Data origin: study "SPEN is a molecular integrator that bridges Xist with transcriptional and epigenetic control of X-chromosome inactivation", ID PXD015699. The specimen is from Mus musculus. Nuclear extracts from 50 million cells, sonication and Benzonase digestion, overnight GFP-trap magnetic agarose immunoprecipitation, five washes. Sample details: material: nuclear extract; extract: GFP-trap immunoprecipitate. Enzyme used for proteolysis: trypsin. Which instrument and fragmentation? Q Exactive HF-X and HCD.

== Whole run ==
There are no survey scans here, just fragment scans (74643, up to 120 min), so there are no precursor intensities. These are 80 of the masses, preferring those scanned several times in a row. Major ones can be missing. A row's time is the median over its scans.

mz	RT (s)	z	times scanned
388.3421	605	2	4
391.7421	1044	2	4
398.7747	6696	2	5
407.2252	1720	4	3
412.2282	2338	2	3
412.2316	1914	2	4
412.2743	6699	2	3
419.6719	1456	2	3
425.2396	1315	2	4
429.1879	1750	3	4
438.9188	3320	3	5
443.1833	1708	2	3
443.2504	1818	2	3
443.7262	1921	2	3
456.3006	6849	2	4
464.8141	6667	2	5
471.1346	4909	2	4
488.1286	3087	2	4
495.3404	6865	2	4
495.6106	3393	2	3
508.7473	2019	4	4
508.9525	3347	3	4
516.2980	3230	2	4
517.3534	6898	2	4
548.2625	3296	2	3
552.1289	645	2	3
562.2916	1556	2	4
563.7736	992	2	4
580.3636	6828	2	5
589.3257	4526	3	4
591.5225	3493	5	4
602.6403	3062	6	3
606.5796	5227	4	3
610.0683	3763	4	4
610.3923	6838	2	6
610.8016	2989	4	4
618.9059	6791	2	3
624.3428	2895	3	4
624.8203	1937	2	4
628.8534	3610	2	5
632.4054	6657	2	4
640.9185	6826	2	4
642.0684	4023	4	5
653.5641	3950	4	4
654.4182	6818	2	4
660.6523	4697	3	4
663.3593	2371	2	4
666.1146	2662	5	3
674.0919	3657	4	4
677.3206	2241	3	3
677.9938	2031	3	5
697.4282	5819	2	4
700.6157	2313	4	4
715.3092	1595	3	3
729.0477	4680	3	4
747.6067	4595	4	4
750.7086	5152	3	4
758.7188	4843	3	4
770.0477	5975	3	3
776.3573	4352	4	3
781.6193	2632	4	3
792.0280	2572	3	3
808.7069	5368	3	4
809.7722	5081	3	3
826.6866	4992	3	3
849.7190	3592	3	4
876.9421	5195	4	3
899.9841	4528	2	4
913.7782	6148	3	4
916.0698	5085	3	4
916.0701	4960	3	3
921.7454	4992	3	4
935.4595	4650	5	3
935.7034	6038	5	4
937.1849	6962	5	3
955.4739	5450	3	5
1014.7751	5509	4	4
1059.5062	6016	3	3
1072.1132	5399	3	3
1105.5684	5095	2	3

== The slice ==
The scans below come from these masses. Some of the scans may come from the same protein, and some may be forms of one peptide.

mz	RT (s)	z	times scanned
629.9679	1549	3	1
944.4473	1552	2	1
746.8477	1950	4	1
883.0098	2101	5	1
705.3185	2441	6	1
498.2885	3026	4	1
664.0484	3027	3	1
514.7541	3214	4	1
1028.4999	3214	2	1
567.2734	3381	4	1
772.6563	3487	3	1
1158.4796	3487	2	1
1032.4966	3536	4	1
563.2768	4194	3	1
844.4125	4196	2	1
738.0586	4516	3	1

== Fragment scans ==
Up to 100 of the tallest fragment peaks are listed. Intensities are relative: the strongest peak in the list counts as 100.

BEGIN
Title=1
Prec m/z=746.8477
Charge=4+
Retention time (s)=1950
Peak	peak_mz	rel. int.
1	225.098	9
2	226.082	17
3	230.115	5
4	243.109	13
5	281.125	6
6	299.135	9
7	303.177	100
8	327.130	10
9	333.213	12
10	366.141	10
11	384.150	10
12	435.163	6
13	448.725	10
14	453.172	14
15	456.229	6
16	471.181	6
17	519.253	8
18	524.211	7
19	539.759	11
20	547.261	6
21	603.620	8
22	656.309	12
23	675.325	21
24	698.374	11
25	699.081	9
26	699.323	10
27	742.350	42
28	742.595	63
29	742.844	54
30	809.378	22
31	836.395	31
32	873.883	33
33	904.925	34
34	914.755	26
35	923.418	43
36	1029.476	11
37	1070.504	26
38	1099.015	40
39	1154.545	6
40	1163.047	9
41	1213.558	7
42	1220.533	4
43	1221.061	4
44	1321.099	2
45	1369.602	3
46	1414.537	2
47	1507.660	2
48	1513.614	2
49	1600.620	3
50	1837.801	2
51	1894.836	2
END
Marked peaks: 303.18 [y2], 519.25 [y4], 656.31 [y5], 1029.48 [y8], 836.40 [y14^2], 904.93 [y15^2], 603.62 [y15^3], 1070.50 [y18^2], 1099.02 [y19^2], 1163.05 [y20^2], 1213.56 [y21^2], 809.38 [y21^3], 1321.10 [y24^2], 914.76 [y25^3], 243.11 [b2], 225.10 [b2-H2O], 226.08 [b2-NH3], 327.13 [b3-NH3], 384.15 [b4-NH3], 471.18 [b5-NH3], 742.35 [precursor-H2O^4], 742.60 [precursor-NH3^4], 230.12 [int TQ], 742.84 [precursor-NH3^4 iso1]
Peptide matches:
#1 QNTGSATQGPAYHGVNRTDEMLHTDQR	high

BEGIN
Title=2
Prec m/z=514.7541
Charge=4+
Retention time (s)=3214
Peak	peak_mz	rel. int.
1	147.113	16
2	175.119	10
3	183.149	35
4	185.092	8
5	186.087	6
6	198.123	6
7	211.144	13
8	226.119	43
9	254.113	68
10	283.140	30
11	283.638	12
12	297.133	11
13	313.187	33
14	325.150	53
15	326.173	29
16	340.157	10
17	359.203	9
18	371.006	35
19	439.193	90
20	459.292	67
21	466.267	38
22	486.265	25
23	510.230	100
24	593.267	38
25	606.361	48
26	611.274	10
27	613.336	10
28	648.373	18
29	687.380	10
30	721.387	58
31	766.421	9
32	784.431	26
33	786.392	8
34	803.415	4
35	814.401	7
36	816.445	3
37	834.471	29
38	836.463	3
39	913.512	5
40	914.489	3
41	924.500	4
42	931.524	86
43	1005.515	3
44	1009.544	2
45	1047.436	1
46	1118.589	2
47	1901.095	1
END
Marked peaks: 175.12 [y1], 359.20 [y3], 687.38 [y7], 784.43 [y8], 1009.54 [y10], 340.16 [b3], 613.34 [y6-NH3], 766.42 [y8-H2O]
Peptide matches:
#1 NPQMPQYTSPQPGSALSPR	high

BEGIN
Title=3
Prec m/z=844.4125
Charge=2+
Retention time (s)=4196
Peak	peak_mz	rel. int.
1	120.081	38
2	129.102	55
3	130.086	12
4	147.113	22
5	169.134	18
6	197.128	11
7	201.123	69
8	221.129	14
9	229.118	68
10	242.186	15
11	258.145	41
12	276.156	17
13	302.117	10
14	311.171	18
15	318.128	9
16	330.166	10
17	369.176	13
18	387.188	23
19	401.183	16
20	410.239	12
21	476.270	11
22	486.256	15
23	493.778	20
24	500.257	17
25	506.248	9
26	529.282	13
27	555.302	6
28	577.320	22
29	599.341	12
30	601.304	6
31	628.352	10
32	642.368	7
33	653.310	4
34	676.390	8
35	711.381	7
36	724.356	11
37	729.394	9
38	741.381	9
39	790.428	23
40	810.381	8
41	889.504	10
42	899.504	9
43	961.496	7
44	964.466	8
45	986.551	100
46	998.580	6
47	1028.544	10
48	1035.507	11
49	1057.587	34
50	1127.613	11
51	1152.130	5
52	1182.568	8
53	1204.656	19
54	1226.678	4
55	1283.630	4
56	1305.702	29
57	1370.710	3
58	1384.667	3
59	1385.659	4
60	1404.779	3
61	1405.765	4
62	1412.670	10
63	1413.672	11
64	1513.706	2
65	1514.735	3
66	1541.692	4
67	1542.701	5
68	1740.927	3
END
Marked peaks: 147.11 [y1], 276.16 [y2], 506.25 [y4], 653.31 [y5], 724.36 [y6], 1370.71 [y11], 318.13 [b2], 964.47 [b7], 1035.51 [b8], 1182.57 [b9], 1283.63 [b10], 1412.67 [b11], 1541.69 [b12], 129.10 [y1-H2O], 130.09 [y1-NH3], 258.15 [y2-H2O], 387.19 [y3-H2O], 1384.67 [a11], 401.18 [int WVD], 120.08 [imm F], 1413.67 [b11 iso1], 1542.70 [b12 iso1]
Peptide matches:
#1 MWVDRYLAFTEEK	very high
Likely interfering peptide: VETGVLKPGM[Oxidation]VVTFAPVNVTTEVK [z=3] - 229.12 [b2], 330.17 [b3], 476.27 [y4], 486.26 [b5], 577.32 [y5], 599.34 [b6], 676.39 [y6], 790.43 [y7], 889.50 [y8], 986.55 [y9], 1028.54 [b10], 1057.59 [y10], 1127.61 [b11], 1204.66 [y11], 1226.68 [b12], 1305.70 [y12], 1404.78 [y13]

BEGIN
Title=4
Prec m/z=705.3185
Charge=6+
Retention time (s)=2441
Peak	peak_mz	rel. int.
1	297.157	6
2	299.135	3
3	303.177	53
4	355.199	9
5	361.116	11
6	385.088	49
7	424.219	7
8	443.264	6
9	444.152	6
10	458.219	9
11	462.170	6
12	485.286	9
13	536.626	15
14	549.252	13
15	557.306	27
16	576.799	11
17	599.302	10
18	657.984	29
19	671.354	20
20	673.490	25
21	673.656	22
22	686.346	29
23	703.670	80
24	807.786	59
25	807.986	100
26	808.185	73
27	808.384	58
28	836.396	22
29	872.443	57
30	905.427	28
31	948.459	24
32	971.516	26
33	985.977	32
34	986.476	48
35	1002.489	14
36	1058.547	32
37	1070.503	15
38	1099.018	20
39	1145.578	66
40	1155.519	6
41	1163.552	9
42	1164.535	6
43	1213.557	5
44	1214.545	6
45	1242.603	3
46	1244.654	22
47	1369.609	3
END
Against scan 1, the neutral mass is about 1242.51 Da heavier. Shared peaks include that scan's y2, y14^2, y18^2, y19^2 and y21^2.
Marked peaks: 303.18 [y2], 836.40 [y14^2], 986.48 [y16^2], 657.98 [y16^3], 1070.50 [y18^2], 1099.02 [y19^2], 1213.56 [y21^2], 1163.55 [y31^3], 361.12 [b3], 462.17 [b4], 444.15 [b4-H2O]
Peptide matches:
#1 NDMTYNYANRQNTGSATQGPAYHGVNRTDEMLHTDQR	high
Likely interfering peptide: AGPAWMVTRNEGHEEKPLPPAQSQTQEGGPAAGK [z=5] - 297.16 [b4], 443.26 [y5], 557.31 [y7], 686.35 [y8]

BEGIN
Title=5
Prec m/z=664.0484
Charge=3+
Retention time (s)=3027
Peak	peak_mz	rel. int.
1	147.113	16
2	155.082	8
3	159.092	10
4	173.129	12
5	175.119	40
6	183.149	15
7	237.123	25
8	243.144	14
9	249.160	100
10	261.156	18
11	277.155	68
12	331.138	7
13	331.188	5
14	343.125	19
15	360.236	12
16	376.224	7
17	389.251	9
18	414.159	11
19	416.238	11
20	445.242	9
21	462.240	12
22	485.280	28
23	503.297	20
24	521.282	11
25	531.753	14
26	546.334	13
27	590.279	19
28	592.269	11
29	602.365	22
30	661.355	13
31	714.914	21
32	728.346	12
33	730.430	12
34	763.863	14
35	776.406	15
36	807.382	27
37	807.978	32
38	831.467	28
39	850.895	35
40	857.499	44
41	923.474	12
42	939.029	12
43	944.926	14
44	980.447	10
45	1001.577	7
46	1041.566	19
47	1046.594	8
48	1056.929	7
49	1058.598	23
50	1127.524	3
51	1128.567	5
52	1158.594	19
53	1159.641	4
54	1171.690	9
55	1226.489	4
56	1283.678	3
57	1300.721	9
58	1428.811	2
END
Marked peaks: 147.11 [y1], 261.16 [y2], 389.25 [y3], 503.30 [y4], 602.37 [y5], 730.43 [y6], 831.47 [y7], 416.24 [y7^2], 1001.58 [y9], 1058.60 [y10], 1171.69 [y11], 1300.72 [y12], 1428.81 [y13], 714.91 [y13^2], 857.50 [y16^2], 939.03 [y17^2], 277.16 [b2], 376.22 [b3], 1046.59 [b10], 243.14 [y2-H2O], 1041.57 [y10-NH3], 521.28 [y10-NH3^2], 445.24 [b4-H2O], 249.16 [a2]
Peptide matches:
#1 LYVSVKEIGGLTQVNKNK	very high

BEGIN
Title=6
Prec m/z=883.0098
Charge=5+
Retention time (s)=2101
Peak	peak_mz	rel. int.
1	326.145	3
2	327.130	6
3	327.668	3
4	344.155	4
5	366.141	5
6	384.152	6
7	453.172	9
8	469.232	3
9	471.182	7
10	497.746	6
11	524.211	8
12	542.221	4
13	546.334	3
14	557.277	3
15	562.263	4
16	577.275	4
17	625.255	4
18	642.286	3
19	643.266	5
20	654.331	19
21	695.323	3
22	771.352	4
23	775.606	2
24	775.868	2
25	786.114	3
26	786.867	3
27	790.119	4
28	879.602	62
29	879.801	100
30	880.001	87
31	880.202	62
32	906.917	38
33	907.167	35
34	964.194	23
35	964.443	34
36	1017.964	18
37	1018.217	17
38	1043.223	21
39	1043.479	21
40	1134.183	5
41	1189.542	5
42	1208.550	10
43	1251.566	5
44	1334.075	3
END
Marked peaks: 557.28 [y5], 654.33 [y6], 327.67 [y6^2], 469.23 [y8^2], 497.75 [y9^2], 562.26 [y10^2], 577.28 [y15^3], 1189.54 [y31^3], 1208.55 [y32^3], 344.16 [b3], 964.44 [y17-H2O^2], 326.15 [b3-H2O], 327.13 [b3-NH3], 384.15 [b4-NH3], 471.18 [b5-NH3], 542.22 [b6-NH3], 642.29 [b7-H2O], 643.27 [b7-NH3], 879.60 [precursor-NH3^5], 879.80 [precursor-NH3^5 iso1], 880.00 [precursor-NH3^5 iso2], 880.20 [precursor-NH3^5 iso3]
Peptide matches:
#1 QNTGSATQGPAYHGVNRTDEMLHTDQRANHEGPWPSHGTR	low

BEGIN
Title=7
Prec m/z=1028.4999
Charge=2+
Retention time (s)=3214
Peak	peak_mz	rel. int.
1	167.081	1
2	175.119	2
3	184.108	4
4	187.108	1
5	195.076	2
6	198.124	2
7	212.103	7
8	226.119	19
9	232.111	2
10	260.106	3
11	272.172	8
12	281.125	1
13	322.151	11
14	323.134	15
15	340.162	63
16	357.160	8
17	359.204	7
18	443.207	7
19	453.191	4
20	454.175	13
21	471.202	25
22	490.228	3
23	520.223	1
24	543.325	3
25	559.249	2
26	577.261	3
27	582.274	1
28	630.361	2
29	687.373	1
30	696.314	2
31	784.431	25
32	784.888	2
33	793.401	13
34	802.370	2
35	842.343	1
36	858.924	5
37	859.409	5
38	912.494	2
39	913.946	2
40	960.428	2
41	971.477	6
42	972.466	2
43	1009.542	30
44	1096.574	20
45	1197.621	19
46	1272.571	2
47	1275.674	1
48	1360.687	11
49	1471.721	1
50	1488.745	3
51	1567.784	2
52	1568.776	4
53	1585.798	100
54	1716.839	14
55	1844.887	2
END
Same neutral mass as scan 2, at another charge and at about the same time. The peaks in common include scan 2's b3, y1, y3, y7, y8 and y10.
Marked peaks: 175.12 [y1], 272.17 [y2], 359.20 [y3], 543.33 [y5], 630.36 [y6], 687.37 [y7], 784.43 [y8], 912.49 [y9], 1009.54 [y10], 1096.57 [y11], 1197.62 [y12], 1360.69 [y13], 1488.75 [y14], 1585.80 [y15], 793.40 [y15^2], 1716.84 [y16], 858.92 [y16^2], 1844.89 [y17], 971.48 [y18^2], 212.10 [b2], 340.16 [b3], 471.20 [b4], 696.31 [b6], 960.43 [b8], 1272.57 [b11], 1471.72 [y14-NH3], 1567.78 [y15-H2O], 1568.78 [y15-NH3], 784.89 [y15-NH3^2], 913.95 [y17-H2O^2], 195.08 [b2-NH3], 322.15 [b3-H2O], 323.13 [b3-NH3], 453.19 [b4-H2O], 454.18 [b4-NH3], 842.34 [b7-NH3], 184.11 [a2], 443.21 [a4], 198.12 [int PQ-CO], 226.12 [int PQ], 232.11 [int QM-CO], 260.11 [int QM], 357.16 [int PQM], 490.23 [int PQYT], 520.22 [int MPQY], 577.26 [int PQYTS], 582.27 [int PQMPQ]
Peptide matches:
#1 NPQMPQYTSPQPGSALSPR	very high

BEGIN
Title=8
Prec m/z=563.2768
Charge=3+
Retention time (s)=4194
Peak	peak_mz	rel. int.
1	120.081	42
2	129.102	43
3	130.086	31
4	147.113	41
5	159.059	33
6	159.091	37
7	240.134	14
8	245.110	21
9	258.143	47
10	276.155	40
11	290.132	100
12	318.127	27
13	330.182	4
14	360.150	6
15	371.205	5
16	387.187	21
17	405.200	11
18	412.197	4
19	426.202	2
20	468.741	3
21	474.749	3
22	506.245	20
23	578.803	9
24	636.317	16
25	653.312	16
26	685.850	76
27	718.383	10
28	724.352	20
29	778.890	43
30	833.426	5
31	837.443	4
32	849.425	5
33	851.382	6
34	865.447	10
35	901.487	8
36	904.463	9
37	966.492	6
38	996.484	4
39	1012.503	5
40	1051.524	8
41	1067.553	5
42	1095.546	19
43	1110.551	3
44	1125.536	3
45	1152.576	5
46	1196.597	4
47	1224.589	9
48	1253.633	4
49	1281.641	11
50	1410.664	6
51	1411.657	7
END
Same neutral mass as scan 3, at another charge and at about the same time. Shared peaks include that scan's b2, y1, y2, y4, y5 and y6.
Marked peaks: 147.11 [y1], 276.16 [y2], 405.20 [y3], 506.25 [y4], 653.31 [y5], 724.35 [y6], 837.44 [y7], 578.80 [y9^2], 636.32 [y10^2], 685.85 [y11^2], 778.89 [y12^2], 318.13 [b2], 851.38 [b6], 426.20 [b6^2], 129.10 [y1-H2O], 130.09 [y1-NH3], 258.14 [y2-H2O], 387.19 [y3-H2O], 245.11 [y4-NH3^2], 290.13 [a2], 371.21 [int VDR], 120.08 [imm F], 159.09 [imm W]
Peptide matches:
#1 MWVDRYLAFTEEK	very high

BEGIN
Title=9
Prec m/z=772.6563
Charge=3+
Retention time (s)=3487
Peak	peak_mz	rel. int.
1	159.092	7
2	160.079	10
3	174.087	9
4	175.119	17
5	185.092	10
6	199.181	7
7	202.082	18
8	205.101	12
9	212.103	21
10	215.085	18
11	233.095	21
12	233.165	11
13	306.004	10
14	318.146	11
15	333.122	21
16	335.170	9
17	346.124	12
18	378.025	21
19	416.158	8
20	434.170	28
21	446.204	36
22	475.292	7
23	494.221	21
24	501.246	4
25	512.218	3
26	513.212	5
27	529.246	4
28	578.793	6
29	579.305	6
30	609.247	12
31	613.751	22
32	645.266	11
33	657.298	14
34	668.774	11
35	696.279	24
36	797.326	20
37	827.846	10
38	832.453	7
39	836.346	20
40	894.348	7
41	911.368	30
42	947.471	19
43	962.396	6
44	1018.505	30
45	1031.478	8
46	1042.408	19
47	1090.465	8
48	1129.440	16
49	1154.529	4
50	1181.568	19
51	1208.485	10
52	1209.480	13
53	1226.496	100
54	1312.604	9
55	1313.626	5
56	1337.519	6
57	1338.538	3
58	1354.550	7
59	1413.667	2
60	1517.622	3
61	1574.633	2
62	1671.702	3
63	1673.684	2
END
Marked peaks: 175.12 [y1], 494.22 [y4], 609.25 [y5], 696.28 [y6], 797.33 [y7], 911.37 [y8], 1042.41 [y9], 1129.44 [y10], 1226.50 [y11], 613.75 [y11^2], 1354.55 [y12], 1517.62 [y13], 1574.63 [y14], 1671.70 [y15], 836.35 [y15^2], 202.08 [b2], 333.12 [b3], 434.17 [b4], 645.27 [b6], 962.40 [b9], 1090.47 [b10], 894.35 [y8-NH3], 1208.49 [y11-H2O], 1209.48 [y11-NH3], 1337.52 [y12-NH3], 668.77 [y12-H2O^2], 416.16 [b4-H2O], 513.21 [b5-H2O], 174.09 [a2], 185.09 [int PS], 212.10 [int PN], 318.15 [int PGY], 446.20 [int PGYQ], 657.30 [int PNPGYQ]
Peptide matches:
#1 NSMTPNPGYQPSMNTSDMMGR	very high
Likely interfering peptide: MTMYADEVESQLK [z=2] - 233.10 [b2], 947.47 [y8], 1018.51 [y9], 1181.57 [y10], 1312.60 [y11]

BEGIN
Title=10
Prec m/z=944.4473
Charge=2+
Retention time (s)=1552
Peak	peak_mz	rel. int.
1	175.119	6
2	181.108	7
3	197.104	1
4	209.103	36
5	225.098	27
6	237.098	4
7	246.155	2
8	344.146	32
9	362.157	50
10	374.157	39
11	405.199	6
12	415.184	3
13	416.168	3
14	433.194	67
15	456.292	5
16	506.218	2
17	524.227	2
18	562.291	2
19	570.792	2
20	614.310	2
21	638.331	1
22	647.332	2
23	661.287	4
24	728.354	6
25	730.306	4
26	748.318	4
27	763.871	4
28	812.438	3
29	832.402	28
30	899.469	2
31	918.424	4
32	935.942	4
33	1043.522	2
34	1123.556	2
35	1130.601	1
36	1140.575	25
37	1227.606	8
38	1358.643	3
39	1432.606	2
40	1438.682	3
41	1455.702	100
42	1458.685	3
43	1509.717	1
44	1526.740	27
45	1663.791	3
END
Marked peaks: 175.12 [y1], 246.16 [y2], 456.29 [y4], 812.44 [y9], 899.47 [y10], 1043.52 [y12], 1140.58 [y13], 570.79 [y13^2], 1227.61 [y14], 614.31 [y14^2], 1358.64 [y15], 1455.70 [y16], 728.35 [y16^2], 1526.74 [y17], 763.87 [y17^2], 1663.79 [y18], 832.40 [y18^2], 225.10 [b2], 362.16 [b3], 433.19 [b4], 661.29 [b6], 748.32 [b7], 1432.61 [b16], 1123.56 [y13-NH3], 1438.68 [y16-NH3], 1509.72 [y17-NH3], 344.15 [b3-H2O], 415.18 [b4-H2O], 730.31 [b7-H2O], 197.10 [a2], 405.20 [a4], 935.94 [precursor-NH3^2], 181.11 [int HA-CO], 209.10 [int HA]
Peptide matches:
#1 SHHAPMSPGSSGGGGQPLAR	very high

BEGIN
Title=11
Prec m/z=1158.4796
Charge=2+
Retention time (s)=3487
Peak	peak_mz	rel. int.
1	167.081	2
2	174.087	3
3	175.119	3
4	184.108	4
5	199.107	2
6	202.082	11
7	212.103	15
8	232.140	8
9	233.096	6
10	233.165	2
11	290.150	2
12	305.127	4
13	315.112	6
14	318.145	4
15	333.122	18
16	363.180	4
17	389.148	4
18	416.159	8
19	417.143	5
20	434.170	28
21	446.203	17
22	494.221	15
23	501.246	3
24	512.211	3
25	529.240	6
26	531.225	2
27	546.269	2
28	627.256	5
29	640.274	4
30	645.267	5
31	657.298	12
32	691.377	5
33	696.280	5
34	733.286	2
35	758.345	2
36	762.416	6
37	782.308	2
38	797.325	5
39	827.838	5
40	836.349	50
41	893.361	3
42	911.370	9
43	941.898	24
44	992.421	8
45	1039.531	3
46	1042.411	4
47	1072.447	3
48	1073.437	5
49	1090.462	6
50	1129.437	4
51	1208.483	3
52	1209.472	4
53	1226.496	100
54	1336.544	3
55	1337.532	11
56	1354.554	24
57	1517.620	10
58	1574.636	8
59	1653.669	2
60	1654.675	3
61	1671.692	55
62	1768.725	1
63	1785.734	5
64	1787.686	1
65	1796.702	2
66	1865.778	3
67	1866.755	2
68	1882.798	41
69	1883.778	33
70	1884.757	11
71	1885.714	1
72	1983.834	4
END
The same neutral mass as scan 9, at another charge and at about the same time. Shared peaks include that scan's y9, y10, y11, y12, y13, y14, y15 and y15^2.
Marked peaks: 175.12 [y1], 232.14 [y2], 363.18 [y3], 494.22 [y4], 696.28 [y6], 797.33 [y7], 911.37 [y8], 1042.41 [y9], 1129.44 [y10], 1226.50 [y11], 1354.55 [y12], 1517.62 [y13], 1574.64 [y14], 1671.69 [y15], 836.35 [y15^2], 1785.73 [y16], 1882.80 [y17], 941.90 [y17^2], 1983.83 [y18], 992.42 [y18^2], 202.08 [b2], 333.12 [b3], 434.17 [b4], 531.23 [b5], 645.27 [b6], 1090.46 [b10], 1208.48 [y11-H2O], 1209.47 [y11-NH3], 1336.54 [y12-H2O], 1337.53 [y12-NH3], 1653.67 [y15-H2O], 1654.68 [y15-NH3], 827.84 [y15-NH3^2], 315.11 [b3-H2O], 416.16 [b4-H2O], 417.14 [b4-NH3], 627.26 [b6-H2O], 782.31 [b8-NH3], 1072.45 [b10-H2O], 1073.44 [b10-NH3], 174.09 [a2], 305.13 [a3], 184.11 [int PN-CO], 199.11 [int TP], 212.10 [int PN], 233.10 [int MT], 318.15 [int PGY], 446.20 [int PGYQ], 529.24 [int PNPGY], 657.30 [int PNPGYQ]
Peptide matches:
#1 NSMTPNPGYQPSMNTSDMMGR	very high

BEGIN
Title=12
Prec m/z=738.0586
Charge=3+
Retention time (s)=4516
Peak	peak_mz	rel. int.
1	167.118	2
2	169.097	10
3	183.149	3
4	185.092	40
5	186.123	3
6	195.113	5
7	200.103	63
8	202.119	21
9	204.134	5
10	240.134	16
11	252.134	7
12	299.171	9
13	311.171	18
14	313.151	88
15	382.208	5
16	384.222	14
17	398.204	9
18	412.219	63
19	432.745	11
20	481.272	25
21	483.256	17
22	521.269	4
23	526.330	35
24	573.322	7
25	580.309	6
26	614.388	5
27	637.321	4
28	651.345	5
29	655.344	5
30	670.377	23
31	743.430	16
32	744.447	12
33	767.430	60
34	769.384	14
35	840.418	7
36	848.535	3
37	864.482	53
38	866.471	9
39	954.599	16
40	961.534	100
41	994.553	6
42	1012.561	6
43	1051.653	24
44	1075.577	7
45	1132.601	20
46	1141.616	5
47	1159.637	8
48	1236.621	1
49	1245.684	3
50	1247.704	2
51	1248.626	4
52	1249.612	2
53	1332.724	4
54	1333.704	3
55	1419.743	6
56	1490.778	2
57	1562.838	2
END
Marked peaks: 573.32 [y5], 670.38 [y6], 767.43 [y7], 384.22 [y7^2], 864.48 [y8], 432.75 [y8^2], 961.53 [y9], 481.27 [y9^2], 1075.58 [y10], 1132.60 [y11], 1245.68 [y12], 1332.72 [y13], 1419.74 [y14], 1490.78 [y15], 185.09 [b2], 313.15 [b3], 412.22 [b4], 483.26 [b5], 580.31 [b6], 651.35 [b7], 167.12 [int PP-CO], 169.10 [int AP], 195.11 [int PP], 200.10 [int AQ], 240.13 [int APA], 299.17 [int AQV], 311.17 [int APAA], 382.21 [int LGNP], 398.20 [int PAAAS]
Peptide matches:
#1 [Acetyl]-AAQVAPAAASSLGNPPPPPSELK	very high

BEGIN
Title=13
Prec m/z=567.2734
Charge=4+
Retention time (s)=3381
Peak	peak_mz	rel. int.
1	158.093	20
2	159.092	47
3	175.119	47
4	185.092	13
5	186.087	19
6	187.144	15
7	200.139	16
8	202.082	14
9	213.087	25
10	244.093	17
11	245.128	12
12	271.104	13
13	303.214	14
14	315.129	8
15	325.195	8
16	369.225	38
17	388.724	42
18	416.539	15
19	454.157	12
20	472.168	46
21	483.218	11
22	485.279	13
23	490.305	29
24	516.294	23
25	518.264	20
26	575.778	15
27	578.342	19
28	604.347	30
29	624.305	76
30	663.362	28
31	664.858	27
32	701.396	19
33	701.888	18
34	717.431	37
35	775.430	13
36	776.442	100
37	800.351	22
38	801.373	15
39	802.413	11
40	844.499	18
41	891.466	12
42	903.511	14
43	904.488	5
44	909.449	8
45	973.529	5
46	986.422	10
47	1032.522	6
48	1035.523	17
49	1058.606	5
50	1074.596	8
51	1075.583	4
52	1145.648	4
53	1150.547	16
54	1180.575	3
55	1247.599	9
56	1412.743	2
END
Marked peaks: 175.12 [y1], 303.21 [y2], 578.34 [y4], 776.44 [y6], 388.72 [y6^2], 891.47 [y7], 1035.52 [y9], 518.26 [y9^2], 1150.55 [y10], 575.78 [y10^2], 1247.60 [y11], 624.31 [y11^2], 416.54 [y11^3], 202.08 [b2], 801.37 [b8], 158.09 [y1-NH3], 271.10 [b3-H2O], 185.09 [int PD-CO], 213.09 [int PD], 244.09 [int QD], 245.13 [int FP], 315.13 [int QDA], 472.17 [int PDGSD]
Peptide matches:
#1 SNSVGIQDAFPDGSDPTFQKR	very high

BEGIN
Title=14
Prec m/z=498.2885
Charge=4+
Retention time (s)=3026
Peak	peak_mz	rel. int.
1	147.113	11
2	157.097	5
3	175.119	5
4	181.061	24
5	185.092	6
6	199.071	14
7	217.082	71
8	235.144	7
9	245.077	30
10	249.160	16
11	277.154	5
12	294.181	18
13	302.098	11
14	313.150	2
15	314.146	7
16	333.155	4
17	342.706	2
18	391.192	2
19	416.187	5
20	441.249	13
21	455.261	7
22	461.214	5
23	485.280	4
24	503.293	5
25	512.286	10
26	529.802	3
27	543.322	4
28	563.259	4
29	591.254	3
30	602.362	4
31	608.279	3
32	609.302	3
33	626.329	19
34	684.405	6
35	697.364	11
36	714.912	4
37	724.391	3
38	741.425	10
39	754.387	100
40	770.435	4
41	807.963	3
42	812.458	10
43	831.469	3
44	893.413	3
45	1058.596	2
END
The same neutral mass as scan 5, at another charge and at about the same time. Shared peaks include that scan's b2, y1, y4, y5, y7, y10 and y13^2.
Marked peaks: 147.11 [y1], 503.29 [y4], 602.36 [y5], 831.47 [y7], 1058.60 [y10], 529.80 [y10^2], 714.91 [y13^2], 807.96 [y15^2], 277.15 [b2], 485.28 [y4-H2O], 249.16 [a2]
Peptide matches:
#1 LYVSVKEIGGLTQVNKNK	high

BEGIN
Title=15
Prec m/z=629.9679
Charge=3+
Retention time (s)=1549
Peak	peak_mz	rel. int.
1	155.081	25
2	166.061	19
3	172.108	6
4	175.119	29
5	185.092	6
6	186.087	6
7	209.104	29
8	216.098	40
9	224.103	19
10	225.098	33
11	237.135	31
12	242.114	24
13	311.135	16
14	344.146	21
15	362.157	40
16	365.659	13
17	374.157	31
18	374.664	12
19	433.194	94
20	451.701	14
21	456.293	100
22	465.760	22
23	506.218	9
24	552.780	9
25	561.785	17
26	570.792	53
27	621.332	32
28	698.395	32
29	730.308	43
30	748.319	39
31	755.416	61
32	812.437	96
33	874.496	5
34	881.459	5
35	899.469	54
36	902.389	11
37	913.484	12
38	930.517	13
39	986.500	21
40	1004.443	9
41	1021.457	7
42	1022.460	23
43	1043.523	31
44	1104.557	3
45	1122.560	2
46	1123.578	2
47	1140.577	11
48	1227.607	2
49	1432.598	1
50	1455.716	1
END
Same neutral mass as scan 10, at another charge and at about the same time. Shared peaks include scan 10's y1, y4, y9, y10, y12, y13, y13^2 and y14.
Marked peaks: 175.12 [y1], 456.29 [y4], 698.40 [y7], 755.42 [y8], 812.44 [y9], 899.47 [y10], 986.50 [y11], 1043.52 [y12], 1140.58 [y13], 570.79 [y13^2], 1227.61 [y14], 225.10 [b2], 362.16 [b3], 433.19 [b4], 748.32 [b7], 374.66 [b7^2], 902.39 [b9], 451.70 [b9^2], 1432.60 [b16], 881.46 [y10-H2O], 1122.56 [y13-H2O], 561.79 [y13-H2O^2], 344.15 [b3-H2O], 730.31 [b7-H2O], 365.66 [b7-H2O^2], 155.08 [int PG], 185.09 [int SP], 186.09 [int GQ], 209.10 [int HA], 224.10 [int SPG-H2O], 242.11 [int SPG]
Peptide matches:
#1 SHHAPMSPGSSGGGGQPLAR	very high

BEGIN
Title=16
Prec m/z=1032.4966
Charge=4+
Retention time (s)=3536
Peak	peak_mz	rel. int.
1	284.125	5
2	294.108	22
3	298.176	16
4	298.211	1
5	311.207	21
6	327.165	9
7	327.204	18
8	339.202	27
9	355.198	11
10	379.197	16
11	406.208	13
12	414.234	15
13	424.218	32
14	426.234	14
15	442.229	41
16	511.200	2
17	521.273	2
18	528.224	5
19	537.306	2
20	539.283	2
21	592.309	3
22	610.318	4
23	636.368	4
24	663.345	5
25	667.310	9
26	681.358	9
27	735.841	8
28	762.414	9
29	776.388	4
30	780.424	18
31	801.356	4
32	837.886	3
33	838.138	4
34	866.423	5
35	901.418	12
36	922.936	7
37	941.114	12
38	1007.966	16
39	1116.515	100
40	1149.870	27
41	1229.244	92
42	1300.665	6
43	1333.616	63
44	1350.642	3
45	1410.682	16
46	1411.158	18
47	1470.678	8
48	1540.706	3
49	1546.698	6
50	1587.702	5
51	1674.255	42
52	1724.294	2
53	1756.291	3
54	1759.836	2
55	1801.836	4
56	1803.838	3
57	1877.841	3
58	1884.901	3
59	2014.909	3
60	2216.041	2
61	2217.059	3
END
Marked peaks: 776.39 [y7], 1333.62 [y12], 667.31 [y12^2], 1470.68 [y13], 735.84 [y13^2], 801.36 [y14^2], 1801.84 [y16], 901.42 [y16^2], 1674.26 [y31^2], 1116.52 [y31^3], 1229.24 [y35^3], 355.20 [b4], 442.23 [b5], 539.28 [b6], 610.32 [b7], 681.36 [b8], 780.42 [b9], 424.22 [b5-H2O], 521.27 [b6-H2O], 592.31 [b7-H2O], 663.35 [b8-H2O], 762.41 [b9-H2O], 327.20 [a4], 414.23 [a5], 298.18 [int PLS], 327.17 [int SPAA], 339.20 [int PAAV], 528.22 [int PGNQM], 537.31 [int PLSPAA]
Peptide matches:
#1 SGPLSPAAVPGNQMPPRPPSGQSDSIMHPSMNQSSIAQDR	high

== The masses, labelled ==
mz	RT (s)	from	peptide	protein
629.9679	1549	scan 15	SHHAPMSPGSSGGGGQPLAR	Arid1a
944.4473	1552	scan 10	SHHAPMSPGSSGGGGQPLAR	Arid1a
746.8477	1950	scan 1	QNTGSATQGPAYHGVNRTDEMLHTDQR	Arid1a
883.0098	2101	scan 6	QNTGSATQGPAYHGVNRTDEMLHTDQRANHEGPWPSHGTR (uncertain)	Arid1a, if the peptide is right
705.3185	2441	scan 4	NDMTYNYANRQNTGSATQGPAYHGVNRTDEMLHTDQR	Arid1a
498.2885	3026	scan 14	LYVSVKEIGGLTQVNKNK	Arid1a
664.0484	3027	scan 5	LYVSVKEIGGLTQVNKNK	Arid1a
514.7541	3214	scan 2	NPQMPQYTSPQPGSALSPR	Arid1a
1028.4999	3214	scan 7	NPQMPQYTSPQPGSALSPR	Arid1a
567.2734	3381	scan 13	SNSVGIQDAFPDGSDPTFQKR	Arid1a
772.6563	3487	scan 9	NSMTPNPGYQPSMNTSDMMGR	Arid1a
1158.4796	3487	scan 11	NSMTPNPGYQPSMNTSDMMGR	Arid1a
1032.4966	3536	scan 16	SGPLSPAAVPGNQMPPRPPSGQSDSIMHPSMNQSSIAQDR	Arid1a
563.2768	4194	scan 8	MWVDRYLAFTEEK	Arid1a
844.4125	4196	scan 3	MWVDRYLAFTEEK	Arid1a
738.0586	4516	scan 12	[Acetyl]-AAQVAPAAASSLGNPPPPPSELK	Arid1a

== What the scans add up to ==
- Scans 1, 2, 3, 4, 5, 7, 8, 9, 10, 11, 12, 13, 14, 15 and 16: 10 peptides of AT-rich interactive domain-containing protein 1A (Arid1a, A2BH40). These scans cover residues 2-24, 359-378, 712-751, 757-775, 1023-1035, 1055-1072, 1183-1224 and 1503-1539 of its 2283 residues. Scan 6 may belong here too.